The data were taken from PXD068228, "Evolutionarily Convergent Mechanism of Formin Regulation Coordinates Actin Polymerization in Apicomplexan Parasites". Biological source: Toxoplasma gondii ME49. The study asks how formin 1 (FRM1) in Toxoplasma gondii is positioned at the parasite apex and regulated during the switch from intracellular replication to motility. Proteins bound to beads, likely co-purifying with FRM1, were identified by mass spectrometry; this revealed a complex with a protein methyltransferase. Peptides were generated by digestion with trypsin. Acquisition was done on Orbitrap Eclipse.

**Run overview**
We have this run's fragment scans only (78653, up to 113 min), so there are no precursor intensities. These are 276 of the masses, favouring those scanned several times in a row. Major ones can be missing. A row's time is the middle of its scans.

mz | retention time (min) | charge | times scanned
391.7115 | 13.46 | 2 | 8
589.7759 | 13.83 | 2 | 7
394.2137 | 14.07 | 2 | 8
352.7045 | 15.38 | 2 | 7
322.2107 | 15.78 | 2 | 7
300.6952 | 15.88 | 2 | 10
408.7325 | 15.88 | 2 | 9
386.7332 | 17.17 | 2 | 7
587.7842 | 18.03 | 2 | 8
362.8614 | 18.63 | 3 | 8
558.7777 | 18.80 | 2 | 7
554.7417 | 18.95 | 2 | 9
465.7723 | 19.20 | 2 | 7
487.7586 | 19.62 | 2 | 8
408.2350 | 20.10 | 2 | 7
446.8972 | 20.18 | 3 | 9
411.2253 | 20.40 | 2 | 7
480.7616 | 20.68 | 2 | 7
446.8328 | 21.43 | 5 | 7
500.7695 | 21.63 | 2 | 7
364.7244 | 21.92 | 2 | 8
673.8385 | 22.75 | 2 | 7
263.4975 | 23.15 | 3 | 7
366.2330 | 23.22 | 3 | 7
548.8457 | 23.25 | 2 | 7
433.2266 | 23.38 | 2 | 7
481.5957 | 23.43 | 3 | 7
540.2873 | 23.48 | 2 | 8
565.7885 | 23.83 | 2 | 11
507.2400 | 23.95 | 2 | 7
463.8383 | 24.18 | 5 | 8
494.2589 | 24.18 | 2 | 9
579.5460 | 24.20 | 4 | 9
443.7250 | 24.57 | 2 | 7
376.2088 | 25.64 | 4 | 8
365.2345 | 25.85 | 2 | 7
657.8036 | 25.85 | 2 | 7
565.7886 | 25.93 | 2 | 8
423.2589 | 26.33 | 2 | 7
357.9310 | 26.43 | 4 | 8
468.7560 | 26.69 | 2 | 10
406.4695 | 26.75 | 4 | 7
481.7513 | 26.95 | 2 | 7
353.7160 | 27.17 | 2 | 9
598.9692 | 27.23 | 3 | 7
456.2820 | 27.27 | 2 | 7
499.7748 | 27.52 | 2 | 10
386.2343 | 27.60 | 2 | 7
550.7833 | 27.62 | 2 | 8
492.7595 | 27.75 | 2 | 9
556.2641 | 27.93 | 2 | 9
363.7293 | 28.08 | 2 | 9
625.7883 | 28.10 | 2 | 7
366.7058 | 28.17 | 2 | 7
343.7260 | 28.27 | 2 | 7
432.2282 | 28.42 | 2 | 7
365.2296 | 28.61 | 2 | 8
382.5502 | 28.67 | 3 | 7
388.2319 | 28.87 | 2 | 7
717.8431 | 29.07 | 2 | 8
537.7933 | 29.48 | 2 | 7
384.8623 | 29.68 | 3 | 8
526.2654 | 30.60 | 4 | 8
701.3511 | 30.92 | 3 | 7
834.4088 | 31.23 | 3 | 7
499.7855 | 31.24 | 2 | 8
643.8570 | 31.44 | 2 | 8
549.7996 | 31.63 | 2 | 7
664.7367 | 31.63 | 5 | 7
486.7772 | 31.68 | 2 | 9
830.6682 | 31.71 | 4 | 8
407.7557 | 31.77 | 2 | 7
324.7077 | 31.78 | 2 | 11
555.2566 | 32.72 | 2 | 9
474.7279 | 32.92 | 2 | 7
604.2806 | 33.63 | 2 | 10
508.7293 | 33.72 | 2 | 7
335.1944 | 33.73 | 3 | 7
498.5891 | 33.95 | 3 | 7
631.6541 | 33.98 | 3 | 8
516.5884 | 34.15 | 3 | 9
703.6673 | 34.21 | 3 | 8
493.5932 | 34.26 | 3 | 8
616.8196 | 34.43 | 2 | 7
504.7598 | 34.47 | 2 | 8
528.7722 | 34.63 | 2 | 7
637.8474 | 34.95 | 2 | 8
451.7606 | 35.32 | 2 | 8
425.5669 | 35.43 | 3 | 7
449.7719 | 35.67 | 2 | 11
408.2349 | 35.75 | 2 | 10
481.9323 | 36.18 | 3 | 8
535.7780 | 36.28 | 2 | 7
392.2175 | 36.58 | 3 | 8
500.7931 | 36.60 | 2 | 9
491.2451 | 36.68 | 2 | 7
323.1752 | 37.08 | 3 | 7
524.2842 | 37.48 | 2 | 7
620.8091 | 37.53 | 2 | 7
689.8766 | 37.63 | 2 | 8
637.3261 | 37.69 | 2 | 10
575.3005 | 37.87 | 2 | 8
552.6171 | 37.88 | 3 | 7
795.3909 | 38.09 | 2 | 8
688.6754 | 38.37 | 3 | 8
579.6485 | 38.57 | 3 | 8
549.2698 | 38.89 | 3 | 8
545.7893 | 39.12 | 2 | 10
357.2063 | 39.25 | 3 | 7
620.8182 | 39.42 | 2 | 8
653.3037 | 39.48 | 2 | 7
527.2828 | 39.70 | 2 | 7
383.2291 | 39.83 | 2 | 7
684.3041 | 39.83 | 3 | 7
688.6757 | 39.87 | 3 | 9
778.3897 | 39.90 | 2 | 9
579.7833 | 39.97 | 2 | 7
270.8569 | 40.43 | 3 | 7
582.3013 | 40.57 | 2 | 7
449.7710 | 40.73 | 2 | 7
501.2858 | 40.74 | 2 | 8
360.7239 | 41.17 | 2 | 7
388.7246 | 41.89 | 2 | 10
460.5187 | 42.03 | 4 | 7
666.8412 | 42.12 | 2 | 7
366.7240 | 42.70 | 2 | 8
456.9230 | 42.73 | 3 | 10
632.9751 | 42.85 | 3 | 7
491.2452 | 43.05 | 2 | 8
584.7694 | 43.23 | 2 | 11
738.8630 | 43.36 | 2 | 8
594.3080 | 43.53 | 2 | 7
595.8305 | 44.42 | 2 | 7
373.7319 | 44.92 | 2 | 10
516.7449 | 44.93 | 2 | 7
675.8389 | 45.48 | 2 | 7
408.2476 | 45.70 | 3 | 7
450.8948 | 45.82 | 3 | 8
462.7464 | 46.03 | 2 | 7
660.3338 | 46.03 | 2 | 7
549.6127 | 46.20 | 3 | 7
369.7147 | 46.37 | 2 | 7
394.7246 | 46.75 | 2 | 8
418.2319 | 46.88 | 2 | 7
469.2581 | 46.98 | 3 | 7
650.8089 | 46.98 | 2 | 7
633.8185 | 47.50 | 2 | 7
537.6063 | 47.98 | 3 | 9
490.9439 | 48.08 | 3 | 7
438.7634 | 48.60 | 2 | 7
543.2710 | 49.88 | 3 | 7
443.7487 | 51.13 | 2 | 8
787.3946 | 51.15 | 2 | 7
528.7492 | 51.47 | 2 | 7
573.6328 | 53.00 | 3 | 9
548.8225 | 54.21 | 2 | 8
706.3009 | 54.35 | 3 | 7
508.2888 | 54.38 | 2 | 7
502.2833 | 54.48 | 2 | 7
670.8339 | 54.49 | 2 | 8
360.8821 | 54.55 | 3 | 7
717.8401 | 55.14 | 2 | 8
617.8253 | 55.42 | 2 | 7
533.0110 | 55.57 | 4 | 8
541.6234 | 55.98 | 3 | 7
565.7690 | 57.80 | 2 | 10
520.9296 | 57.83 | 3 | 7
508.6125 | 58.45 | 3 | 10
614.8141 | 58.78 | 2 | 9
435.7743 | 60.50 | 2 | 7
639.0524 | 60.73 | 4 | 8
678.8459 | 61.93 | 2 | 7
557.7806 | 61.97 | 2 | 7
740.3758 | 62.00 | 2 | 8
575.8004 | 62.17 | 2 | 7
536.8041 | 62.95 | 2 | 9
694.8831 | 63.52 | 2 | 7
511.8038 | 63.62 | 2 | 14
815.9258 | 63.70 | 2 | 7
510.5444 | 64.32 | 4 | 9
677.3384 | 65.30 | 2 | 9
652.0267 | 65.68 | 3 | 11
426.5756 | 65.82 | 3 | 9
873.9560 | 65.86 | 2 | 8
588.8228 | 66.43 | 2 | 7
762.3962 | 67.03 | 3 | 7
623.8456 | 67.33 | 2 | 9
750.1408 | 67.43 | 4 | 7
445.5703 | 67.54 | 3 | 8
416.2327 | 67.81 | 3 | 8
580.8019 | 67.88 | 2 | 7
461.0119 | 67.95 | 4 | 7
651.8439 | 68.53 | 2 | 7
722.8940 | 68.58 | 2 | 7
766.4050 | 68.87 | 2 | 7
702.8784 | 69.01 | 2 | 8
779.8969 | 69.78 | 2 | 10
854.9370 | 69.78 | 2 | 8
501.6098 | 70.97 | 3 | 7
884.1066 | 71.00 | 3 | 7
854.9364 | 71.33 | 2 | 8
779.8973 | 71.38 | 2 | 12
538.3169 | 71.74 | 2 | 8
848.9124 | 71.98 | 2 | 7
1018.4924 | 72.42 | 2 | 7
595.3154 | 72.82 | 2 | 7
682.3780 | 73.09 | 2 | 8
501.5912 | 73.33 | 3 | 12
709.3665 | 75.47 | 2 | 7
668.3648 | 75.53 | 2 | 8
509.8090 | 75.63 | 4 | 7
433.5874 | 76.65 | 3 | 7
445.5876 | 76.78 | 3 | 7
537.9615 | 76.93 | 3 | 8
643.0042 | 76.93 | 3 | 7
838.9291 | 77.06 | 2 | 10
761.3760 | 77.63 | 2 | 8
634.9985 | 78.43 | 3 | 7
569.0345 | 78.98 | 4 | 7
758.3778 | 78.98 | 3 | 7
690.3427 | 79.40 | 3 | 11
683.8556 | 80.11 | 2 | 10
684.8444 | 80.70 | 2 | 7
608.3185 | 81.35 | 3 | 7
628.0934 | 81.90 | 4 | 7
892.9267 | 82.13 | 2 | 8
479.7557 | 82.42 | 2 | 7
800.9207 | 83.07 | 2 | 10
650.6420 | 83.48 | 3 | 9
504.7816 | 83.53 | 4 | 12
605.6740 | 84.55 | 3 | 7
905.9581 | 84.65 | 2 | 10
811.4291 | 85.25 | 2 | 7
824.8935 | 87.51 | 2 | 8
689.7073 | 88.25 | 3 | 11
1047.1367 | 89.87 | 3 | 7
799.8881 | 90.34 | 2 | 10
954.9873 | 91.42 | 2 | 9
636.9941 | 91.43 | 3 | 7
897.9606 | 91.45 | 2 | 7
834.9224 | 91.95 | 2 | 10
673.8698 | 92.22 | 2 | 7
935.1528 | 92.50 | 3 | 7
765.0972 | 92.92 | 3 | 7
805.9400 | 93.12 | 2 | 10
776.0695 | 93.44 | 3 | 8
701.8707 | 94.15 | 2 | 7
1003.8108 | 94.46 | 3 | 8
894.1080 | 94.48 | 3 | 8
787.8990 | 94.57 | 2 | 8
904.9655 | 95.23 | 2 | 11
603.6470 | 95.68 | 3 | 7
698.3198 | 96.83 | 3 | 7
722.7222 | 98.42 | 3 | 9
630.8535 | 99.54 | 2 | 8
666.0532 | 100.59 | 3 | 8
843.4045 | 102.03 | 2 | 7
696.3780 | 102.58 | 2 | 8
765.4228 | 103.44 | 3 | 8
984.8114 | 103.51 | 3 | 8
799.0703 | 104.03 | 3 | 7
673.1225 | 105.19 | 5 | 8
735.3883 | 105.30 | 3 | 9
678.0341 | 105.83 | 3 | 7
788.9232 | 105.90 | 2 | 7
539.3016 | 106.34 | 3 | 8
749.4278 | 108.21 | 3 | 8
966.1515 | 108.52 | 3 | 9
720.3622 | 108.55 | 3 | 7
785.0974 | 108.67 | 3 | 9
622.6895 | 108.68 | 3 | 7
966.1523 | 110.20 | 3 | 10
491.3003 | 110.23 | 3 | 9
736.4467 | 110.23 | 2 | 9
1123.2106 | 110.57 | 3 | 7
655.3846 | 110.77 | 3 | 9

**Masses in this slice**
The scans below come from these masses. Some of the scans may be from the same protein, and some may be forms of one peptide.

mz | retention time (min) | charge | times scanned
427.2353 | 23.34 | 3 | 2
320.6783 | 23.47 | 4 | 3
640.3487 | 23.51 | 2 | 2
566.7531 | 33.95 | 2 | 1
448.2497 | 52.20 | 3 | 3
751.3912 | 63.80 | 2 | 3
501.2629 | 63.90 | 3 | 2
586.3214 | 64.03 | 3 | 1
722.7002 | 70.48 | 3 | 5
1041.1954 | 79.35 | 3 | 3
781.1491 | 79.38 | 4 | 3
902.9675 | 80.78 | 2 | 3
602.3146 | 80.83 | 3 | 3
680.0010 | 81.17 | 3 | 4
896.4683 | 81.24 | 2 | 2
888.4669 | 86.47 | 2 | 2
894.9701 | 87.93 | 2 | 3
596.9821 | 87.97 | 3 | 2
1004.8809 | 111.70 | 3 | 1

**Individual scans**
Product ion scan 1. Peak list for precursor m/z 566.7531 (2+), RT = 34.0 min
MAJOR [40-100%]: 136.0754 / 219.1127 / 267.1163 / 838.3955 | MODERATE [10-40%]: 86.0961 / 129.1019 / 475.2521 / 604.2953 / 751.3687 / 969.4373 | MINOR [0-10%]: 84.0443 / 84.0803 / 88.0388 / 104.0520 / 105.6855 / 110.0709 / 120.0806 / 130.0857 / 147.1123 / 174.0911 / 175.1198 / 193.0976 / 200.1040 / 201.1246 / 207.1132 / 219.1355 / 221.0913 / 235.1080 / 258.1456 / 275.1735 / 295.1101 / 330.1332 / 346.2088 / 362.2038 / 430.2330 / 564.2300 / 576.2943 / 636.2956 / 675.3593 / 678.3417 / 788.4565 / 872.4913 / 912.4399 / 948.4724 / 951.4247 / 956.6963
Top hit: YMSFEEAQK
Certainty: firm, 99%
Protein: non-specific serine/threonine protein kinase (rop16, D8UWB8)
Ions assigned:
* 84.0443 = E-H2O immonium
* 84.0803 = K-NH3 immonium
* 104.0520 = M immonium
* 120.0806 = F immonium
* 129.1019 = y1-H2O
* 130.0857 = y1-NH3
* 136.0754 = Y immonium
* 147.1123 = y1
* 200.1040 = internal AQ
* 207.1132 = internal SF-CO
* 235.1080 = internal SF
* 258.1456 = y2-NH3
* 267.1163 = a2
* 275.1735 = y2
* 295.1101 = b2
* 330.1332 = internal EEA
* 346.2088 = y3
* 475.2521 = y4
* 604.2953 = y5
* 751.3687 = y6
* 838.3955 = y7
* 951.4247 = y8-H2O
* 969.4373 = y8

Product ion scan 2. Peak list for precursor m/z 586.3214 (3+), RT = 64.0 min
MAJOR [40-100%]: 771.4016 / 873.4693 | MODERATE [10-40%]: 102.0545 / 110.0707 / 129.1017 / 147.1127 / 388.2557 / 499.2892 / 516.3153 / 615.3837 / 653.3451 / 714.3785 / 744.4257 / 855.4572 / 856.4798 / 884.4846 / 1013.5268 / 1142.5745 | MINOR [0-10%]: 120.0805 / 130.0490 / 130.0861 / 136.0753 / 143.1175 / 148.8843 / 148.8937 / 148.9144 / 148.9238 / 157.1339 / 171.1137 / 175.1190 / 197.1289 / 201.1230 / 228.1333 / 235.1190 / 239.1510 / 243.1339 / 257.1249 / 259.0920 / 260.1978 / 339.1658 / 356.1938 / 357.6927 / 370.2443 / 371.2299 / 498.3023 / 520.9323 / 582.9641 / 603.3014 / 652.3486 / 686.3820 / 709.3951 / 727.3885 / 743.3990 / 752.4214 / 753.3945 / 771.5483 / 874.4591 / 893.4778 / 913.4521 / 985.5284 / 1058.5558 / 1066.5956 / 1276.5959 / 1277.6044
Top hit: VRLSEEGLEEVQQLK
Certainty: firm, 99%
Protein: non-specific serine/threonine protein kinase (rop16, D8UWB8)
Ions assigned:
* 102.0545 = E immonium
* 120.0805 = b2-NH3^2
* 129.1017 = y1-H2O
* 130.0861 = y1-NH3
* 143.1175 = internal GL-CO
* 147.1127 = y1
* 171.1137 = internal GL
* 201.1230 = internal LS
* 228.1333 = internal VQ
* 239.1510 = b2-NH3
* 243.1339 = internal LE
* 257.1249 = internal QQ
* 259.0920 = internal EE
* 260.1978 = y2
* 356.1938 = internal VQQ
* 357.6927 = b6^2
* 370.2443 = y3-H2O
* 371.2299 = y3-NH3
* 388.2557 = y3
* 498.3023 = y4-H2O
* 499.2892 = y4-NH3
* 516.3153 = y4
* 615.3837 = y5
* 686.3820 = a6
* 714.3785 = b6
* 744.4257 = y6
* 753.3945 = b7-H2O
* 771.4016 = b7
* 855.4572 = y7-H2O
* 873.4693 = y7
* 884.4846 = b8
* 985.5284 = a9
* 1013.5268 = b9
* 1142.5745 = b10

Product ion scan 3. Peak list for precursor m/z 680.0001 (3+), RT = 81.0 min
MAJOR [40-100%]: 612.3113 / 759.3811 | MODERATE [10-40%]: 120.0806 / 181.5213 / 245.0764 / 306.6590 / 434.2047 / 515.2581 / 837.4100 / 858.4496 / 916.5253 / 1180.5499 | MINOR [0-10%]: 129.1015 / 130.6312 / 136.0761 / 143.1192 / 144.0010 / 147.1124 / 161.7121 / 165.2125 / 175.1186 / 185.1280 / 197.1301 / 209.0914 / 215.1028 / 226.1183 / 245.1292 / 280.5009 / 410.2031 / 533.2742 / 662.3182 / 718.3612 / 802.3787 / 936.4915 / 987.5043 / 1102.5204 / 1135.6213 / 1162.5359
Top hit: QPPGAVESAVDEVFPPNER
Certainty: firm, 99%
Protein: non-specific serine/threonine protein kinase (rop16, D8UWB8)
Ions assigned:
* 120.0806 = F immonium
* 175.1186 = y1
* 209.0914 = b2-NH3
* 215.1028 = internal VD
* 226.1183 = b2
* 245.0764 = internal DE
* 245.1292 = internal FP
* 306.6590 = y5^2
* 434.2047 = b5-NH3
* 515.2581 = y4
* 533.2742 = b6-NH3
* 612.3113 = y5
* 662.3182 = b7-NH3
* 759.3811 = y6
* 837.4100 = b9
* 858.4496 = y7
* 1102.5204 = y9
* 1162.5359 = b12-H2O
* 1180.5499 = b12

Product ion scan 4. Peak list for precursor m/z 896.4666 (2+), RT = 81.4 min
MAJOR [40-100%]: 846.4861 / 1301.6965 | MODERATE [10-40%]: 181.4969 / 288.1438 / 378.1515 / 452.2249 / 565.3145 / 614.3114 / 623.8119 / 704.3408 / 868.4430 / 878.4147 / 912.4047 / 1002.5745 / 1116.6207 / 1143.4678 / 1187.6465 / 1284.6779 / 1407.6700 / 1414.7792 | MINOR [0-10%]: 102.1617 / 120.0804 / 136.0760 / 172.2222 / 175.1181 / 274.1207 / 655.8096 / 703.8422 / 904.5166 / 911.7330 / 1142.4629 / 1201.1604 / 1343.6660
Top hit: VMM[+15.9949]INANGVPIALYNR
Certainty: fair, 70%
Other contenders: VM[+15.9949]MINANGVPIALYNR [speculative, 30%]
The peaks do not settle the modification site.
Protein: non-specific serine/threonine protein kinase (rop16, D8UWB8)
Ions assigned (first sequence):
* 136.0760 = Y immonium
* 175.1181 = y1
* 378.1515 = b3
* 452.2249 = y3
* 565.3145 = y4
* 846.4861 = y7
* 1002.5745 = y9
* 1116.6207 = y10
* 1187.6465 = y11
* 1284.6779 = y12-NH3
* 1301.6965 = y12
* 1414.7792 = y13

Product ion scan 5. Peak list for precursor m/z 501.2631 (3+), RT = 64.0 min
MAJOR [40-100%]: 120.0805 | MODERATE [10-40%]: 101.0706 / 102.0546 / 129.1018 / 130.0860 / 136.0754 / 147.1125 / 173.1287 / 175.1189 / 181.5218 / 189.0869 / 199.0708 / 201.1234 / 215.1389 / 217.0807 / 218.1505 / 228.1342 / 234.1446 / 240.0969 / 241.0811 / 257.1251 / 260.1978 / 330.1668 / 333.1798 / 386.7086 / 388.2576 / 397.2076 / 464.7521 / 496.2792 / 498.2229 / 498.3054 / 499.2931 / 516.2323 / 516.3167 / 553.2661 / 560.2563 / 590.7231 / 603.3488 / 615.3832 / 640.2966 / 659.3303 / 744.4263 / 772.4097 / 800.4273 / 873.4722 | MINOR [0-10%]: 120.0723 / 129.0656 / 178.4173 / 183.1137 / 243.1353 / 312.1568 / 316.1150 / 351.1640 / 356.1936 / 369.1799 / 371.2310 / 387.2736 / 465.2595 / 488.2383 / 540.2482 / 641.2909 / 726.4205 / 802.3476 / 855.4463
Relative to scan 2, this peptide measures about 255.17 Da lighter. Recurring here: that scan's y1, y2, y3, y4, y5, y6 and y7. Shifted by that mass: that scan's b7 to 516.2323 (b5 here).
Top hit: LSEEGLEEVQQLK
Certainty: firm, 99%
Protein: non-specific serine/threonine protein kinase (rop16, D8UWB8)
Ions assigned:
* 101.0706 = Q immonium
* 102.0546 = E immonium
* 129.1018 = y1-H2O
* 130.0860 = y1-NH3
* 147.1125 = y1
* 173.1287 = a2
* 183.1137 = b2-H2O
* 201.1234 = b2
* 260.1978 = y2
* 312.1568 = b3-H2O
* 316.1150 = internal EEG
* 330.1668 = b3
* 356.1936 = internal VQQ
* 371.2310 = y3-NH3
* 388.2576 = y3
* 488.2383 = a5
* 498.2229 = b5-H2O
* 498.3054 = y4-H2O
* 499.2931 = y4-NH3
* 516.2323 = b5
* 516.3167 = y4
* 615.3832 = y5
* 726.4205 = y6-H2O
* 744.4263 = y6
* 873.4722 = y7
Probably mixed in: DHGHLVIVGAFSESGYDAK/4 at m/z 501.25, with y2 218.1505, y3 333.1798, y5 553.2661, b5 560.2563, y6 640.2966, b6 659.3303, b7 772.4097

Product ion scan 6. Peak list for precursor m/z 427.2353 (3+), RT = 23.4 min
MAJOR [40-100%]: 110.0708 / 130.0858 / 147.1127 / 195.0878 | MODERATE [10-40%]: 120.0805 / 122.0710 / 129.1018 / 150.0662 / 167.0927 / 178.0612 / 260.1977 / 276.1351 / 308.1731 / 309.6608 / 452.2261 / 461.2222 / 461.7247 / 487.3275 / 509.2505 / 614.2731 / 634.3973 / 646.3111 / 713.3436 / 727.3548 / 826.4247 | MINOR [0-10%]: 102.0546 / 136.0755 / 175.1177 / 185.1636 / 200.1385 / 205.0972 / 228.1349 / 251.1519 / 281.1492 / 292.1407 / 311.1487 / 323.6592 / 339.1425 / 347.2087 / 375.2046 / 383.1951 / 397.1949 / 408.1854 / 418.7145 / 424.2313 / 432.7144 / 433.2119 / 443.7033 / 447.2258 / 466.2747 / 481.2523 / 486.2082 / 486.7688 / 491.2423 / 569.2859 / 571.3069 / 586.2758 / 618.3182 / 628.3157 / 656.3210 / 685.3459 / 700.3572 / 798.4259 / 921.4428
Top hit: GHLGSGHFGAVIK
Certainty: firm, 99%
Protein: non-specific serine/threonine protein kinase (rop16, D8UWB8)
Ions assigned:
* 110.0708 = H immonium
* 120.0805 = F immonium
* 129.1018 = y1-H2O
* 130.0858 = y1-NH3
* 147.1127 = y1
* 167.0927 = a2
* 195.0878 = b2
* 205.0972 = internal FG
* 228.1349 = internal GAV
* 251.1519 = internal HL
* 260.1977 = y2
* 276.1351 = internal FGA
* 308.1731 = b3
* 323.6592 = b7^2
* 339.1425 = internal GSGH
* 375.2046 = internal FGAV
* 397.1949 = b8^2
* 424.2313 = a5
* 452.2261 = b5
* 461.2222 = b10^2
* 481.2523 = a6
* 486.7688 = y10^2
* 487.3275 = y5
* 491.2423 = b6-H2O
* 509.2505 = b6
* 618.3182 = a7
* 634.3973 = y6
* 646.3111 = b7
* 921.4428 = b10

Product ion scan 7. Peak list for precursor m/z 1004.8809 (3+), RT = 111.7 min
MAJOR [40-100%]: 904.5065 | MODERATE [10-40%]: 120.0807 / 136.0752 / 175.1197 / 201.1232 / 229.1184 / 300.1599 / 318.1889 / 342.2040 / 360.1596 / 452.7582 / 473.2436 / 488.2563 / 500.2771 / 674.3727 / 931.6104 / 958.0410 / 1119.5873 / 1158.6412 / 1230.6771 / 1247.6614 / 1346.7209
Top hit: EVMLLPLIDGSALNSLVQSQPPFLFQR
Certainty: good, 90%
Protein: non-specific serine/threonine protein kinase (rop16, D8UWB8)
Ions assigned:
* 120.0807 = F immonium
* 175.1197 = y1
* 201.1232 = a2
* 229.1184 = b2
* 342.2040 = internal LID
* 360.1596 = b3
* 452.7582 = y7^2
* 473.2436 = b4
* 904.5065 = y7
* 1119.5873 = y9
* 1247.6614 = y10
* 1346.7209 = y11

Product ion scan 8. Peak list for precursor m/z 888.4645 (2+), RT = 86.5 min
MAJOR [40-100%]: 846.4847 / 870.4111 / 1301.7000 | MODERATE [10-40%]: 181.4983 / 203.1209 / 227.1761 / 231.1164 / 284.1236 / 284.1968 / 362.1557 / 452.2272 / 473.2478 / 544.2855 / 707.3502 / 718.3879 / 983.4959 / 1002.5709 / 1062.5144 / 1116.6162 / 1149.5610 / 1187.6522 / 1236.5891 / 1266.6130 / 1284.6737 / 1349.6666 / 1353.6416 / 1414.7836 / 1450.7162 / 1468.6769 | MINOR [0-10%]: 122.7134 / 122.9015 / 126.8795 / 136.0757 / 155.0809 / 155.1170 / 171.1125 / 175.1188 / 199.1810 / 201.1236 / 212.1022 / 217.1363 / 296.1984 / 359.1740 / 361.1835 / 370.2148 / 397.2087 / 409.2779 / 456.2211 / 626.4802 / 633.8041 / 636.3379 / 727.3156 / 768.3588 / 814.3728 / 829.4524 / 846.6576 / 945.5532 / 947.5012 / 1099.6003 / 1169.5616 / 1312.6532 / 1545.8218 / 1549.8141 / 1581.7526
Top hit: VMMINANGVPIALYNR
Certainty: good, 90%
Protein: non-specific serine/threonine protein kinase (rop16, D8UWB8)
Ions assigned:
* 136.0757 = Y immonium
* 175.1188 = y1
* 203.1209 = a2
* 231.1164 = b2
* 359.1740 = internal MIN
* 362.1557 = b3
* 452.2272 = y3
* 829.4524 = y7-NH3
* 846.4847 = y7
* 945.5532 = y8
* 1002.5709 = y9
* 1099.6003 = y10-NH3
* 1116.6162 = y10
* 1187.6522 = y11
* 1284.6737 = y12-NH3
* 1301.7000 = y12
* 1414.7836 = y13
* 1545.8218 = y14
Probably mixed in: ILVTLSSDQTPFLGER/2 at m/z 888.48, with b2 227.1761, y3 361.1835, y6 718.3879, y8 947.5012, y10 1149.5610, y11 1236.5891, y12 1349.6666, y13 1450.7162

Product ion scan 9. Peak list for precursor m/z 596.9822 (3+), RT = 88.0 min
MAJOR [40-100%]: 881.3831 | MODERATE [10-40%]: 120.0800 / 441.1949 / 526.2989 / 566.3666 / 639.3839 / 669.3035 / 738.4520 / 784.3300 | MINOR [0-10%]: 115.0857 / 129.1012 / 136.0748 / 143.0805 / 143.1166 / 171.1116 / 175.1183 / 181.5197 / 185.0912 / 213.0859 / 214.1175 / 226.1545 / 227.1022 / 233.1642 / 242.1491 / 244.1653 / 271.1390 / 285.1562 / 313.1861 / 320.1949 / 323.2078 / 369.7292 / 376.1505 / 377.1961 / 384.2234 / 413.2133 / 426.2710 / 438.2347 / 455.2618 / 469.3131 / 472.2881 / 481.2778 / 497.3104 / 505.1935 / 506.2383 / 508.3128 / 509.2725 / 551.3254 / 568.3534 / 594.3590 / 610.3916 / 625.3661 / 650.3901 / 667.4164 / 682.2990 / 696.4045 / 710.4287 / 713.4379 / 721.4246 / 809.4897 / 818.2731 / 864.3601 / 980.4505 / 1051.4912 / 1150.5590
Top hit: AAAAQLLVAVPDYEAMR
Certainty: firm, 99%
Protein: non-specific serine/threonine protein kinase (rop16, D8UWB8)
Ions assigned:
* 115.0857 = a2
* 136.0748 = Y immonium
* 143.0805 = b2
* 143.1166 = internal VA-CO
* 171.1116 = internal VA
* 175.1183 = y1
* 185.0912 = internal PD-CO
* 213.0859 = internal PD
* 214.1175 = b3
* 242.1491 = internal QL
* 271.1390 = internal AAQ
* 285.1562 = b4
* 313.1861 = internal AQL
* 376.1505 = internal PDY
* 377.1961 = y3
* 384.2234 = internal AAQL
* 413.2133 = b5
* 426.2710 = internal AQLL
* 441.1949 = y7^2
* 505.1935 = internal PDYE
* 506.2383 = y4
* 509.2725 = b6-NH3
* 526.2989 = b6
* 639.3839 = b7
* 669.3035 = y5
* 721.4246 = b8-NH3
* 738.4520 = b8
* 784.3300 = y6
* 809.4897 = b9
* 864.3601 = y7-NH3
* 881.3831 = y7
* 980.4505 = y8
* 1051.4912 = y9
* 1150.5590 = y10

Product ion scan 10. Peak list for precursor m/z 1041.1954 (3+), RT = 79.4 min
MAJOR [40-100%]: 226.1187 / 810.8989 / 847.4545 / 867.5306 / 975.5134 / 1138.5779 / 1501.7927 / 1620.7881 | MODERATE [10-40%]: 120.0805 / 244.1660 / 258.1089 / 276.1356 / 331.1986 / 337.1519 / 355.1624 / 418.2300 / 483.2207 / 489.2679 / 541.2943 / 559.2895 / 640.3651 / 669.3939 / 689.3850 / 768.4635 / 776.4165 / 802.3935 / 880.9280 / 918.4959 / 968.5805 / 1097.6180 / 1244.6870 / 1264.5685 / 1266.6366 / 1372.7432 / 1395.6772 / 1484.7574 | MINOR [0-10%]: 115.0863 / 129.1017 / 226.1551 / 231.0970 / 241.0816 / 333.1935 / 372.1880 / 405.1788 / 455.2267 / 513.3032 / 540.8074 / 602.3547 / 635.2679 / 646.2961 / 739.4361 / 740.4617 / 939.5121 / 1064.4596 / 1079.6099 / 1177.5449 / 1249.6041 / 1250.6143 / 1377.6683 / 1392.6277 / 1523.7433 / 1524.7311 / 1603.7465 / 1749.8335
Top hit: KPSLSGVVVTEFQEPQEQYGAASSLASSPK
Certainty: firm, 99%
Protein: non-specific serine/threonine protein kinase (rop16, D8UWB8)
Ions assigned:
* 120.0805 = F immonium
* 129.1017 = y1-H2O
* 226.1187 = internal PQ
* 226.1551 = b2
* 231.0970 = internal TE
* 244.1660 = y2
* 258.1089 = internal QE
* 276.1356 = internal FQ
* 331.1986 = y3
* 337.1519 = internal QEP-H2O
* 355.1624 = internal QEP
* 405.1788 = internal EFQ
* 418.2300 = y4
* 483.2207 = internal QEPQ
* 489.2679 = y5
* 513.3032 = b5
* 540.8074 = b11-NH3^2
* 602.3547 = y6
* 669.3939 = b7
* 689.3850 = y7
* 768.4635 = b8
* 776.4165 = y8
* 810.8989 = y16^2
* 847.4545 = y9
* 867.5306 = b9
* 918.4959 = y10
* 968.5805 = b10
* 975.5134 = y11
* 1079.6099 = b11-H2O
* 1097.6180 = b11
* 1138.5779 = y12
* 1244.6870 = b12
* 1249.6041 = y13-NH3
* 1250.6143 = y13-NH3 13C
* 1266.6366 = y13
* 1372.7432 = b13
* 1377.6683 = y14-H2O
* 1395.6772 = y14
* 1484.7574 = b14-NH3
* 1501.7927 = b14
* 1523.7433 = y15
* 1620.7881 = y16
* 1749.8335 = y17

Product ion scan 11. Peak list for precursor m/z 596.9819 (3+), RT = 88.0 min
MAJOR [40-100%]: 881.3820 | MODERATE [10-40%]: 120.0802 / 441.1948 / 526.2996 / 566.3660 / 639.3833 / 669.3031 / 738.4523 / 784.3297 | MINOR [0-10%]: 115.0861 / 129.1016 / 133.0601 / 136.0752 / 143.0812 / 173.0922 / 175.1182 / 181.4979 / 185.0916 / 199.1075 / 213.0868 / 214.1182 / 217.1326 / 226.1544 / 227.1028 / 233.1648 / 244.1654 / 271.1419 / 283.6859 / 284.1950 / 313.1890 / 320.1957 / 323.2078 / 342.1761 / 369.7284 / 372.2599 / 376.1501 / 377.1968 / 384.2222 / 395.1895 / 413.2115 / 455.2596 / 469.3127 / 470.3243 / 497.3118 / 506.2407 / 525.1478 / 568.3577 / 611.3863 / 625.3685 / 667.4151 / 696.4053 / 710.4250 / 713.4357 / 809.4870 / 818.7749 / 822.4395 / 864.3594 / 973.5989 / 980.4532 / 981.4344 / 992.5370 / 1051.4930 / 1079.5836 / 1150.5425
The same precursor as scan 9 and at about the same time. Recurring here: scan 9's y4, y5, y6, y7, y7^2, y8, y9 and y10.
Top hit: AAAAQLLVAVPDYEAMR
Certainty: firm, 99%
Protein: non-specific serine/threonine protein kinase (rop16, D8UWB8)
Ions assigned:
* 115.0861 = a2
* 136.0752 = Y immonium
* 143.0812 = b2
* 175.1182 = y1
* 185.0916 = internal PD-CO
* 213.0868 = internal PD
* 214.1182 = b3
* 271.1419 = internal AAQ
* 284.1950 = internal LVA
* 313.1890 = internal AQL
* 342.1761 = internal AAAQ
* 376.1501 = internal PDY
* 377.1968 = y3
* 384.2222 = internal AAQL
* 413.2115 = b5
* 441.1948 = y7^2
* 506.2407 = y4
* 526.2996 = b6
* 611.3863 = a7
* 639.3833 = b7
* 669.3031 = y5
* 738.4523 = b8
* 784.3297 = y6
* 809.4870 = b9
* 864.3594 = y7-NH3
* 881.3820 = y7
* 980.4532 = y8
* 1051.4930 = y9
* 1150.5425 = y10

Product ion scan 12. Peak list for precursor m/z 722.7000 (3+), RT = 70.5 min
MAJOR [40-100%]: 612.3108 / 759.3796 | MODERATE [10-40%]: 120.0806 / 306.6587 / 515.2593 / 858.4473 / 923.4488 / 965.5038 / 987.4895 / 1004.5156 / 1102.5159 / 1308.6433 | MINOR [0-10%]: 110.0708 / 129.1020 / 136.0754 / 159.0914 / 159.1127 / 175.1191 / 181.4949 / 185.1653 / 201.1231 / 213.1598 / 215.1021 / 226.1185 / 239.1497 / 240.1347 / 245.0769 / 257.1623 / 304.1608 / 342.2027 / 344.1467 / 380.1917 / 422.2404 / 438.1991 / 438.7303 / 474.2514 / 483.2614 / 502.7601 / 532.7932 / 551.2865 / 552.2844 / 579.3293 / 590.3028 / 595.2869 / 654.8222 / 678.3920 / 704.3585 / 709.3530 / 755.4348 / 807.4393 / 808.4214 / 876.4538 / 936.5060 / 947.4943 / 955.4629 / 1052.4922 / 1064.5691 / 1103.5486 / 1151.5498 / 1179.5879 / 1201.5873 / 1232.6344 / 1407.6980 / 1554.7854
Relative to scan 3, the neutral mass is about 128.10 Da heavier. Shared peaks include that scan's y1, y4, y5, y5^2, y6, y7 and y9. Shifted by that mass: that scan's b9 to 965.5038 (b10 here), b12 to 1308.6433 (b13 here).
Top hit: KQPPGAVESAVDEVFPPNER
Certainty: firm, 99%
Protein: non-specific serine/threonine protein kinase (rop16, D8UWB8)
Ions assigned:
* 120.0806 = b2-H2O^2
* 175.1191 = y1
* 215.1021 = internal VD
* 226.1185 = internal QP
* 239.1497 = b2-H2O
* 240.1347 = b2-NH3
* 245.0769 = internal DE
* 257.1623 = b2
* 304.1608 = y2
* 306.6587 = y5^2
* 344.1467 = internal VDE
* 380.1917 = y6^2
* 422.2404 = internal PPGAV
* 438.1991 = internal PPNE
* 438.7303 = b9-H2O^2
* 474.2514 = b10-H2O^2
* 483.2614 = b10^2
* 515.2593 = y4
* 532.7932 = b11^2
* 551.2865 = internal PPGAVE
* 579.3293 = b6
* 590.3028 = b12^2
* 595.2869 = y5-NH3
* 612.3108 = y5
* 654.8222 = b13^2
* 678.3920 = b7
* 704.3585 = b14^2
* 759.3796 = y6
* 807.4393 = b8
* 858.4473 = y7
* 876.4538 = b9-H2O
* 923.4488 = b18-NH3^2
* 947.4943 = b10-H2O
* 955.4629 = y18^2
* 965.5038 = b10
* 987.4895 = y8
* 1064.5691 = b11
* 1102.5159 = y9
* 1179.5879 = b12
* 1201.5873 = y10
* 1308.6433 = b13
* 1407.6980 = b14
* 1554.7854 = b15

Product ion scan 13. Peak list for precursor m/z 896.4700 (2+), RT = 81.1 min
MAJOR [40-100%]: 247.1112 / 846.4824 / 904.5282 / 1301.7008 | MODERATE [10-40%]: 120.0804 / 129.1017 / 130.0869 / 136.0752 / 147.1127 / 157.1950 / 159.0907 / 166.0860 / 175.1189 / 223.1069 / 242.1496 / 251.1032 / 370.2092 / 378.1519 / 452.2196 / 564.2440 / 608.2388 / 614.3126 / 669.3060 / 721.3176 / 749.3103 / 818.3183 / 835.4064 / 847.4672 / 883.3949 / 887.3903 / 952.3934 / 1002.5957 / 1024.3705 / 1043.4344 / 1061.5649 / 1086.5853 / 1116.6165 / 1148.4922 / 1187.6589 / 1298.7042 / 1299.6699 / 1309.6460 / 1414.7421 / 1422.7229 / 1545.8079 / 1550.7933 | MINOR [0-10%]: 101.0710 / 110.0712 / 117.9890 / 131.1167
Relative to scan 8, the neutral mass is about 16.01 Da heavier. Shared peaks include that scan's y1, y7, y10, y11, y12 and y14.
Top hit: VM[+15.9949]MINANGVPIALYNR
Certainty: firm, 99%
Protein: non-specific serine/threonine protein kinase (rop16, D8UWB8)
Ions assigned:
* 136.0752 = Y immonium
* 175.1189 = y1
* 247.1112 = b2
* 378.1519 = b3
* 846.4824 = y7
* 1116.6165 = y10
* 1187.6589 = y11
* 1301.7008 = y12
* 1545.8079 = y14

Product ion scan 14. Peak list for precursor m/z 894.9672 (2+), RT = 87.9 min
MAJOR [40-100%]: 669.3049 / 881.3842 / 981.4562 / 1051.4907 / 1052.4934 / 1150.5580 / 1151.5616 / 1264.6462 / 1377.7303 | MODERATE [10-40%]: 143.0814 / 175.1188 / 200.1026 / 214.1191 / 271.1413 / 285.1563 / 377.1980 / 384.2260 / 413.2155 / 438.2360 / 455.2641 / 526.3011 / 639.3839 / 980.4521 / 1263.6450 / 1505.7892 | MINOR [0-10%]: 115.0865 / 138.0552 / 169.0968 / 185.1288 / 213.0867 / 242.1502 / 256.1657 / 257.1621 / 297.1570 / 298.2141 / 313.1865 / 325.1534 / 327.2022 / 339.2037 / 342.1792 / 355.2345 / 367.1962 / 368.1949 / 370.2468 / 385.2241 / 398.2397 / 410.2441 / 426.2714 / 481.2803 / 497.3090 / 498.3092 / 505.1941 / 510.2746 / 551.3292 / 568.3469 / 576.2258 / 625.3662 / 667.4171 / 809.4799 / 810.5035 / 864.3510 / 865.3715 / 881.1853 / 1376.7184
Same neutral mass as scan 11, in a different charge state and at about the same time. The peaks in common include that scan's b7, y1, y3, y5, y7, y8, y9 and y10.
Top hit: AAAAQLLVAVPDYEAMR
Certainty: firm, 99%
Protein: non-specific serine/threonine protein kinase (rop16, D8UWB8)
Ions assigned:
* 115.0865 = a2
* 143.0814 = b2
* 175.1188 = y1
* 200.1026 = internal AQ
* 213.0867 = internal PD
* 214.1191 = b3
* 242.1502 = internal QL
* 257.1621 = a4
* 271.1413 = internal AAQ
* 285.1563 = b4
* 313.1865 = internal AQL
* 342.1792 = internal AAAQ
* 355.2345 = internal QLL
* 377.1980 = y3
* 384.2260 = internal AAQL
* 413.2155 = b5
* 426.2714 = internal AQLL
* 505.1941 = internal PDYE
* 526.3011 = b6
* 639.3839 = b7
* 669.3049 = y5
* 864.3510 = y7-NH3
* 881.3842 = y7
* 980.4521 = y8
* 981.4562 = y8 13C
* 1051.4907 = y9
* 1150.5580 = y10
* 1263.6450 = y11
* 1376.7184 = y12

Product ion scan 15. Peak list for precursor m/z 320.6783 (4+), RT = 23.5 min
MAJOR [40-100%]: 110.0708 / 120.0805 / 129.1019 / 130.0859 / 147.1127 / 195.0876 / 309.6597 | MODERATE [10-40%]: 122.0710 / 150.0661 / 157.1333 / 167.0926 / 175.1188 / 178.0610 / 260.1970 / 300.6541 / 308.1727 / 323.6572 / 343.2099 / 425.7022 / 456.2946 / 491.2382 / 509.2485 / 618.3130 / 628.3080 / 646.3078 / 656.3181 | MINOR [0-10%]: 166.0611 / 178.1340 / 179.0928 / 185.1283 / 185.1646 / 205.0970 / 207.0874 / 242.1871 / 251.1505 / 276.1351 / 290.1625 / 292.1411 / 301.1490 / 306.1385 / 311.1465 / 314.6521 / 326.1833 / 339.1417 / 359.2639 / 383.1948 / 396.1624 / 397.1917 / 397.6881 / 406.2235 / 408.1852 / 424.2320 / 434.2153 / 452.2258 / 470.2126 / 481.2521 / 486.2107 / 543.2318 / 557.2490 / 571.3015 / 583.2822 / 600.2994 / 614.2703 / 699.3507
Same neutral mass as scan 6, at another charge and at about the same time. Shared peaks include that scan's b3, b5, b6, b7, b7^2, b8^2, y1 and y2.
Top hit: GHLGSGHFGAVIK
Certainty: firm, 99%
Protein: non-specific serine/threonine protein kinase (rop16, D8UWB8)
Ions assigned:
* 110.0708 = H immonium
* 120.0805 = F immonium
* 129.1019 = y1-H2O
* 130.0859 = y1-NH3
* 147.1127 = y1
* 167.0926 = a2
* 195.0876 = b2
* 205.0970 = internal FG
* 242.1871 = y2-H2O
* 251.1505 = internal HL
* 260.1970 = y2
* 276.1351 = internal FGA
* 290.1625 = b3-H2O
* 308.1727 = b3
* 314.6521 = b7-H2O^2
* 323.6572 = b7^2
* 339.1417 = internal GSGH
* 359.2639 = y3
* 397.1917 = b8^2
* 406.2235 = y8-NH3^2
* 424.2320 = a5
* 425.7022 = b9^2
* 434.2153 = b5-H2O
* 452.2258 = b5
* 481.2521 = a6
* 491.2382 = b6-H2O
* 509.2485 = b6
* 618.3130 = a7
* 646.3078 = b7

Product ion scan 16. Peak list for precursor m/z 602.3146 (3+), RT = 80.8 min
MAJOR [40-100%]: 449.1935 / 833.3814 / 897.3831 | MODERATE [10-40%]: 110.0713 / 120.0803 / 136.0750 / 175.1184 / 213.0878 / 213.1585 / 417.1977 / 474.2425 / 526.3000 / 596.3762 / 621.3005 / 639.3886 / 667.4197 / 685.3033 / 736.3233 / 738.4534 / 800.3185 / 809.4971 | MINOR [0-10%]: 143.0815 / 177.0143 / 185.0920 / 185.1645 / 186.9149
Relative to scan 9, the neutral mass is about 16.00 Da heavier. The peaks in common include scan 9's b2, b6, b7, b8, b9 and y1. Moved by the same mass, divided by the ion's charge: scan 9's y5 to 685.3033, y6 to 800.3185, y7 to 897.3831, y7^2 to 449.1935.
Top hit: AAAAQLLVAVPDYEAM[+15.9949]R
Certainty: firm, 99%
Protein: non-specific serine/threonine protein kinase (rop16, D8UWB8)
Ions assigned:
* 136.0750 = Y immonium
* 143.0815 = b2
* 175.1184 = y1
* 185.0920 = internal PD-CO
* 185.1645 = internal LV-CO
* 213.0878 = internal PD
* 213.1585 = internal LV
* 417.1977 = y7-CH4SO^2
* 449.1935 = y7^2
* 526.3000 = b6
* 621.3005 = y5-CH4SO
* 639.3886 = b7
* 685.3033 = y5
* 736.3233 = y6-CH4SO
* 738.4534 = b8
* 800.3185 = y6
* 809.4971 = b9
* 833.3814 = y7-CH4SO
* 897.3831 = y7

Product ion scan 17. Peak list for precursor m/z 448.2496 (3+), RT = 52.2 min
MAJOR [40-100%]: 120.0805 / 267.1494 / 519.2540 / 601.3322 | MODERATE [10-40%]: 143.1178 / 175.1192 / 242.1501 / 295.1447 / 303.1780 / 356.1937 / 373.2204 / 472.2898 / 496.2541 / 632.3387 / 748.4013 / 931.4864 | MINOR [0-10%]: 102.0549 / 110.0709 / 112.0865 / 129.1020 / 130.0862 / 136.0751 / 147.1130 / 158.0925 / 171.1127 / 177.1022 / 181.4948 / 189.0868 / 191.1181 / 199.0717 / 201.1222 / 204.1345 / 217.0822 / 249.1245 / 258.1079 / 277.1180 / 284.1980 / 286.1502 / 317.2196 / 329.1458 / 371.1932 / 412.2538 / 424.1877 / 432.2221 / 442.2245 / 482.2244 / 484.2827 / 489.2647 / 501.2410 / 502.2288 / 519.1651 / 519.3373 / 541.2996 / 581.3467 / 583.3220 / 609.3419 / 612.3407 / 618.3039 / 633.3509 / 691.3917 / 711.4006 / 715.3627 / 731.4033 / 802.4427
Top hit: AVLQEAVLSEQR
Certainty: firm, 99%
Protein: non-specific serine/threonine protein kinase (rop16, D8UWB8)
Ions assigned:
* 102.0549 = E immonium
* 112.0865 = R-NH3 immonium
* 143.1178 = a2
* 158.0925 = y1-NH3
* 171.1127 = b2
* 175.1192 = y1
* 284.1980 = b3
* 286.1502 = y2-NH3
* 303.1780 = y2
* 329.1458 = internal QEA
* 371.1932 = internal LQE
* 412.2538 = b4
* 432.2221 = y3
* 501.2410 = y4-H2O
* 502.2288 = y4-NH3
* 519.2540 = y4
* 541.2996 = b5
* 612.3407 = b6
* 632.3387 = y5
* 711.4006 = b7
* 731.4033 = y6
* 802.4427 = y7
* 931.4864 = y8
Probably mixed in: FFEVPTR/2 at m/z 448.24, with b2 295.1447, y3 373.2204, b3 424.1877, y4 472.2898, y5 601.3322, y6 748.4013

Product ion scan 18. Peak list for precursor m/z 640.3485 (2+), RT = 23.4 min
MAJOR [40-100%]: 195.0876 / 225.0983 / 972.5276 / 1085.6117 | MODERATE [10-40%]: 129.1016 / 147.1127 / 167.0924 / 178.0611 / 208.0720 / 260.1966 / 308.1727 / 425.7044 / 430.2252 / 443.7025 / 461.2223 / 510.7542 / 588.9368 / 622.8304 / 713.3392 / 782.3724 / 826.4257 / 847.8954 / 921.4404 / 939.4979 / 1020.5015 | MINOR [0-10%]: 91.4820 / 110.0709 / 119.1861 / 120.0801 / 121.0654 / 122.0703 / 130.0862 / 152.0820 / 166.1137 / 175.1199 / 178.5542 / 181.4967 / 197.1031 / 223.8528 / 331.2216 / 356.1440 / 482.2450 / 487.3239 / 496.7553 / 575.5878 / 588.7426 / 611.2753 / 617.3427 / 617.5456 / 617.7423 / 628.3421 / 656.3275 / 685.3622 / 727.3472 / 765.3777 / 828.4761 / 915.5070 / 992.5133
Same neutral mass as scan 6, in a different charge state and at about the same time. The peaks in common include scan 6's b2, b3, b10, b10^2, y1, y2 and y5.
Top hit: GHLGSGHFGAVIK
Certainty: firm, 99%
Protein: non-specific serine/threonine protein kinase (rop16, D8UWB8)
Ions assigned:
* 110.0709 = H immonium
* 120.0801 = F immonium
* 129.1016 = y1-H2O
* 130.0862 = y1-NH3
* 147.1127 = y1
* 167.0924 = a2
* 195.0876 = b2
* 260.1966 = y2
* 308.1727 = b3
* 425.7044 = b9^2
* 461.2223 = b10^2
* 487.3239 = y5
* 510.7542 = b11^2
* 828.4761 = y8
* 915.5070 = y9
* 921.4404 = b10
* 972.5276 = y10
* 992.5133 = a11
* 1020.5015 = b11
* 1085.6117 = y11

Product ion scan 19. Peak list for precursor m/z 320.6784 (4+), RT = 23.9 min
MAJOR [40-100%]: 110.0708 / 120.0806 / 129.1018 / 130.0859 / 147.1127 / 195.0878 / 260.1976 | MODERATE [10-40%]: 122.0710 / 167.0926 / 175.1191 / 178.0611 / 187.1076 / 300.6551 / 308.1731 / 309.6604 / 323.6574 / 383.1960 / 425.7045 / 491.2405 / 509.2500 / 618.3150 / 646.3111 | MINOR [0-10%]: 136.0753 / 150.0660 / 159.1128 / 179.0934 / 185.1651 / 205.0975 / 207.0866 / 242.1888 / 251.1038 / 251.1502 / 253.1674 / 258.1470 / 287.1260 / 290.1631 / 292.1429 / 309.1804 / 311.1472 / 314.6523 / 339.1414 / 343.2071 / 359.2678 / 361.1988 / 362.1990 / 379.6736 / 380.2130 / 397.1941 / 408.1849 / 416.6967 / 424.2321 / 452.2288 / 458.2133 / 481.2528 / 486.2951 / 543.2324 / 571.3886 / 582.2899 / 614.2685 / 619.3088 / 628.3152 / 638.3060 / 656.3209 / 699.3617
Same precursor as scan 15 and at about the same time. Recurring here: scan 15's b6, b7, b7^2, b8^2, b9^2, y1, y2 and y3.
Top hit: GHLGSGHFGAVIK
Certainty: firm, 99%
Protein: non-specific serine/threonine protein kinase (rop16, D8UWB8)
Ions assigned:
* 110.0708 = H immonium
* 120.0806 = F immonium
* 129.1018 = y1-H2O
* 130.0859 = y1-NH3
* 147.1127 = y1
* 167.0926 = a2
* 195.0878 = b2
* 205.0975 = internal FG
* 242.1888 = y2-H2O
* 251.1502 = internal HL
* 258.1470 = internal LGS
* 260.1976 = y2
* 290.1631 = b3-H2O
* 308.1731 = b3
* 314.6523 = b7-H2O^2
* 323.6574 = b7^2
* 339.1414 = internal GSGH
* 359.2678 = y3
* 397.1941 = b8^2
* 416.6967 = b9-H2O^2
* 424.2321 = a5
* 425.7045 = b9^2
* 452.2288 = b5
* 481.2528 = a6
* 491.2405 = b6-H2O
* 509.2500 = b6
* 618.3150 = a7
* 646.3111 = b7

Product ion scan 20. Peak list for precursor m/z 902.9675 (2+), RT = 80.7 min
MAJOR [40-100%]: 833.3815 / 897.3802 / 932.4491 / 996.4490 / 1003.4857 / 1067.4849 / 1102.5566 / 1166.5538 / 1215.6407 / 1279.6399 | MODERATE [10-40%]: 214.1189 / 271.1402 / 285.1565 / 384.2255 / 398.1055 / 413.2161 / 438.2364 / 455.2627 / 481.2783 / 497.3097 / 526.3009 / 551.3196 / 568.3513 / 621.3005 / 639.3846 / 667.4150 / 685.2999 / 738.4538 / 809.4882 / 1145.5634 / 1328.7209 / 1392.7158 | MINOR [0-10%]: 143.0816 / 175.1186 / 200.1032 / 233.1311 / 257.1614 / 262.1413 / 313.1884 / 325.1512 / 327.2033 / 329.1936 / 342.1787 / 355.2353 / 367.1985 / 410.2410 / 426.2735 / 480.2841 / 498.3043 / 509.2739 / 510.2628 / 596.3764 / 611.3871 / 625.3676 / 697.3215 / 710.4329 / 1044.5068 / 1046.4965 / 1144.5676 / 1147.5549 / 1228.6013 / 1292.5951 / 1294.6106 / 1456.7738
Same neutral mass as scan 16, at another charge and at about the same time. The peaks in common include that scan's b2, b6, b7, b8, b9, y1, y5 and y7.
Top hit: AAAAQLLVAVPDYEAM[+15.9949]R
Certainty: firm, 99%
Protein: non-specific serine/threonine protein kinase (rop16, D8UWB8)
Ions assigned:
* 143.0816 = b2
* 175.1186 = y1
* 200.1032 = internal AQ
* 214.1189 = b3
* 257.1614 = a4
* 271.1402 = internal AAQ
* 285.1565 = b4
* 313.1884 = internal AQL
* 329.1936 = y3-CH4SO
* 342.1787 = internal AAAQ
* 355.2353 = internal QLL
* 384.2255 = internal AAQL
* 413.2161 = b5
* 426.2735 = internal AQLL
* 498.3043 = a6
* 509.2739 = b6-NH3
* 526.3009 = b6
* 611.3871 = a7
* 621.3005 = y5-CH4SO
* 639.3846 = b7
* 685.2999 = y5
* 738.4538 = b8
* 809.4882 = b9
* 833.3815 = y7-CH4SO
* 897.3802 = y7
* 932.4491 = y8-CH4SO
* 996.4490 = y8
* 1003.4857 = y9-CH4SO
* 1067.4849 = y9
* 1102.5566 = y10-CH4SO
* 1166.5538 = y10
* 1215.6407 = y11-CH4SO
* 1279.6399 = y11
* 1328.7209 = y12-CH4SO
* 1392.7158 = y12

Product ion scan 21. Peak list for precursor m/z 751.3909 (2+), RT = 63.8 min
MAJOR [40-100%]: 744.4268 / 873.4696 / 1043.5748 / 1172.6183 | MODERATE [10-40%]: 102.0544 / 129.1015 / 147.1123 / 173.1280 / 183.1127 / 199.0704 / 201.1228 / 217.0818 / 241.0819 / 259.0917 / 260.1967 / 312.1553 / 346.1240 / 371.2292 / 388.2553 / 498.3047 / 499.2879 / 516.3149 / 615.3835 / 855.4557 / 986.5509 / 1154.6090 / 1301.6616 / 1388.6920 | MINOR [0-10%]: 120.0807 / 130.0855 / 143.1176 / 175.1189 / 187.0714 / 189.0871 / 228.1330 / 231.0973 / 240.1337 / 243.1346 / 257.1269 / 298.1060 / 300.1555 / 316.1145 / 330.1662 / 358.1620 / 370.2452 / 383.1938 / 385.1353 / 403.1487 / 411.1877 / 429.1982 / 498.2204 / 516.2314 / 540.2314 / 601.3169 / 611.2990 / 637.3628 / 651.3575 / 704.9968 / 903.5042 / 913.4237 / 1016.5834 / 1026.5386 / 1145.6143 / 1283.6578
The same neutral mass as scan 5, in a different charge state and at about the same time. The peaks in common include that scan's b5, y1, y2, y3, y4, y5, y6 and y7.
Top hit: LSEEGLEEVQQLK
Certainty: firm, 99%
Protein: non-specific serine/threonine protein kinase (rop16, D8UWB8)
Ions assigned:
* 102.0544 = E immonium
* 129.1015 = y1-H2O
* 130.0855 = y1-NH3
* 147.1123 = y1
* 173.1280 = a2
* 183.1127 = b2-H2O
* 187.0714 = internal EG
* 189.0871 = internal SE-CO
* 199.0704 = internal SE-H2O
* 201.1228 = b2
* 217.0818 = internal SE
* 228.1330 = internal VQ
* 231.0973 = internal EE-CO
* 241.0819 = internal EE-H2O
* 243.1346 = internal LE
* 257.1269 = internal QQ
* 259.0917 = internal EE
* 260.1967 = y2
* 298.1060 = internal EEG-H2O
* 300.1555 = internal EGL
* 312.1553 = b3-H2O
* 316.1145 = internal EEG
* 330.1662 = b3
* 346.1240 = internal SEE
* 358.1620 = internal EEV
* 370.2452 = y3-H2O
* 371.2292 = y3-NH3
* 388.2553 = y3
* 403.1487 = internal SEEG
* 429.1982 = internal EEGL
* 498.2204 = b5-H2O
* 498.3047 = y4-H2O
* 499.2879 = y4-NH3
* 516.2314 = b5
* 516.3149 = y4
* 611.2990 = b6-H2O
* 615.3835 = y5
* 744.4268 = y6
* 855.4557 = y7-H2O
* 873.4696 = y7
* 986.5509 = y8
* 1026.5386 = y9-NH3
* 1043.5748 = y9
* 1154.6090 = y10-H2O
* 1172.6183 = y10
* 1283.6578 = y11-H2O
* 1301.6616 = y11
* 1388.6920 = y12

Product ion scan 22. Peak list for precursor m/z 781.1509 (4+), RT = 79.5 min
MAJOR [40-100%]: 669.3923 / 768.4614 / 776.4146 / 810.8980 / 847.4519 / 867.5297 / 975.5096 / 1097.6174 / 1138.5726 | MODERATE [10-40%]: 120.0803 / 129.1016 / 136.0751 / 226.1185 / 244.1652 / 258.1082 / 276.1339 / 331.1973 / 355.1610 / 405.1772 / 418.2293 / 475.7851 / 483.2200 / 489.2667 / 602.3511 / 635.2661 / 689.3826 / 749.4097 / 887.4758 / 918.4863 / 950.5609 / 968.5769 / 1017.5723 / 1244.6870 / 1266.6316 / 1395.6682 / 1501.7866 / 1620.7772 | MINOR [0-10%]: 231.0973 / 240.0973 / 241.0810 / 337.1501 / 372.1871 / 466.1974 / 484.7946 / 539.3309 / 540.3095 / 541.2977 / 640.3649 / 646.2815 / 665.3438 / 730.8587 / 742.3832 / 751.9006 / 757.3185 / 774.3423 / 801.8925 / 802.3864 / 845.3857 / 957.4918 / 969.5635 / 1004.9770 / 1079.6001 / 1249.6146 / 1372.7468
The same neutral mass as scan 10, in a different charge state and at about the same time. Recurring here: scan 10's y9, y10, y11, y12, y13, y14, y16 and y16^2.
Top hit: KPSLSGVVVTEFQEPQEQYGAASSLASSPK
Certainty: firm, 99%
Protein: non-specific serine/threonine protein kinase (rop16, D8UWB8)
Ions assigned:
* 120.0803 = F immonium
* 129.1016 = y1-H2O
* 136.0751 = Y immonium
* 226.1185 = internal PQ
* 231.0973 = internal TE
* 240.0973 = internal QE-H2O
* 244.1652 = y2
* 258.1082 = internal QE
* 276.1339 = internal FQ
* 331.1973 = y3
* 337.1501 = internal QEP-H2O
* 355.1610 = internal QEP
* 405.1772 = internal EFQ
* 418.2293 = y4
* 475.7851 = b10-H2O^2
* 483.2200 = internal QEPQ
* 484.7946 = b10^2
* 489.2667 = y5
* 540.3095 = b11-H2O^2
* 541.2977 = internal PSLSGV
* 602.3511 = y6
* 646.2815 = internal PQEQY
* 669.3923 = b7
* 689.3826 = y7
* 768.4614 = b8
* 776.4146 = y8
* 801.8925 = y16-H2O^2
* 802.3864 = y16-NH3^2
* 810.8980 = y16^2
* 847.4519 = y9
* 867.5297 = b9
* 918.4863 = y10
* 950.5609 = b10-H2O
* 957.4918 = y11-H2O
* 968.5769 = b10
* 975.5096 = y11
* 1079.6001 = b11-H2O
* 1097.6174 = b11
* 1138.5726 = y12
* 1244.6870 = b12
* 1249.6146 = y13-NH3
* 1266.6316 = y13
* 1372.7468 = b13
* 1395.6682 = y14
* 1501.7866 = b14
* 1620.7772 = y16

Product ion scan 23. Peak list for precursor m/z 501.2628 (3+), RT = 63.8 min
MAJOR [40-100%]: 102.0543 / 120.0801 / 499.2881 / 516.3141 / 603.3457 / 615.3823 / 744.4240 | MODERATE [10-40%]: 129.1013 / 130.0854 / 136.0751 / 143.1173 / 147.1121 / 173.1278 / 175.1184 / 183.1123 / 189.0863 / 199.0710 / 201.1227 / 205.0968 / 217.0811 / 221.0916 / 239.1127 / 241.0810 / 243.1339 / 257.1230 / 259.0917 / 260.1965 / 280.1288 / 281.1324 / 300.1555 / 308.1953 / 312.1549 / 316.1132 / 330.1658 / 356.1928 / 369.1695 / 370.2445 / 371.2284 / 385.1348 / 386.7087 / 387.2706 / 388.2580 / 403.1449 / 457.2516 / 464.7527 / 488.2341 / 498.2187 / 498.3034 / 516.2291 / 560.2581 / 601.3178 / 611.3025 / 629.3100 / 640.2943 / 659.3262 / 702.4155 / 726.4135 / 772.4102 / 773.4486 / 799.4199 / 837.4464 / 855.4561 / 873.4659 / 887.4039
The same neutral mass as scan 21, in a different charge state and at about the same time. Recurring here: that scan's b5, y1, y2, y3, y4, y5, y6 and y7.
Top hit: LSEEGLEEVQQLK
Certainty: firm, 99%
Protein: non-specific serine/threonine protein kinase (rop16, D8UWB8)
Ions assigned:
* 102.0543 = E immonium
* 129.1013 = y1-H2O
* 130.0854 = y1-NH3
* 147.1121 = y1
* 173.1278 = a2
* 183.1123 = b2-H2O
* 189.0863 = internal SE-CO
* 199.0710 = internal SE-H2O
* 201.1227 = b2
* 217.0811 = internal SE
* 241.0810 = internal EE-H2O
* 243.1339 = internal LE
* 257.1230 = internal QQ
* 259.0917 = internal EE
* 260.1965 = y2
* 300.1555 = internal EGL
* 308.1953 = y5^2
* 312.1549 = b3-H2O
* 316.1132 = internal EEG
* 330.1658 = b3
* 356.1928 = internal VQQ
* 370.2445 = y3-H2O
* 371.2284 = y3-NH3
* 388.2580 = y3
* 403.1449 = internal SEEG
* 488.2341 = a5
* 498.2187 = b5-H2O
* 498.3034 = y4-H2O
* 499.2881 = y4-NH3
* 516.2291 = b5
* 516.3141 = y4
* 601.3178 = a6
* 611.3025 = b6-H2O
* 615.3823 = y5
* 629.3100 = b6
* 726.4135 = y6-H2O
* 744.4240 = y6
* 855.4561 = y7-H2O
* 873.4659 = y7
* 887.4039 = b8
Probably mixed in: VEKELEAVSEIVR/3 at m/z 500.95, with y1 175.1184, y3 387.2706, y5 603.3457, y6 702.4155, y7 773.4486, b7 799.4199

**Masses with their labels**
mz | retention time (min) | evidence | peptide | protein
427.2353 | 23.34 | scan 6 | GHLGSGHFGAVIK | rop16
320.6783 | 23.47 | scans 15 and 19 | GHLGSGHFGAVIK | rop16
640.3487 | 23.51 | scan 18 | GHLGSGHFGAVIK | rop16
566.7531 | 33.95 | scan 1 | YMSFEEAQK | rop16
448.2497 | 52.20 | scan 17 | AVLQEAVLSEQR | rop16
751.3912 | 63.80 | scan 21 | LSEEGLEEVQQLK | rop16
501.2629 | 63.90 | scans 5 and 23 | LSEEGLEEVQQLK | rop16
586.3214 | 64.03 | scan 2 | VRLSEEGLEEVQQLK | rop16
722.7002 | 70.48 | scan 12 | KQPPGAVESAVDEVFPPNER | rop16
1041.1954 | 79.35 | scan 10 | KPSLSGVVVTEFQEPQEQYGAASSLASSPK | rop16
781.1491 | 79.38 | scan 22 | KPSLSGVVVTEFQEPQEQYGAASSLASSPK | rop16
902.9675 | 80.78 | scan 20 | AAAAQLLVAVPDYEAM[+15.9949]R | rop16
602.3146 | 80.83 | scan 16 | AAAAQLLVAVPDYEAM[+15.9949]R | rop16
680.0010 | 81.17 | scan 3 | QPPGAVESAVDEVFPPNER | rop16
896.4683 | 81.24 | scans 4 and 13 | VM[+15.9949]MINANGVPIALYNR | rop16
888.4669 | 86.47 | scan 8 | VMMINANGVPIALYNR | rop16
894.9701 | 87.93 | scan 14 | AAAAQLLVAVPDYEAMR | rop16
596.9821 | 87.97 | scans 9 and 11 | AAAAQLLVAVPDYEAMR | rop16
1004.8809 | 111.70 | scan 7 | EVMLLPLIDGSALNSLVQSQPPFLFQR | rop16

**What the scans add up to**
- Scans 1, 2, 3, 4, 5, 6, 7, 8, 9, 10, 11, 12, 13, 14, 15, 16, 17, 18, 19, 20, 21, 22 and 23: 11 peptides of non-specific serine/threonine protein kinase (rop16, D8UWB8). These scans cover residues 25-33, 169-198, 292-335, 344-392 and 491-517 of its 707 residues.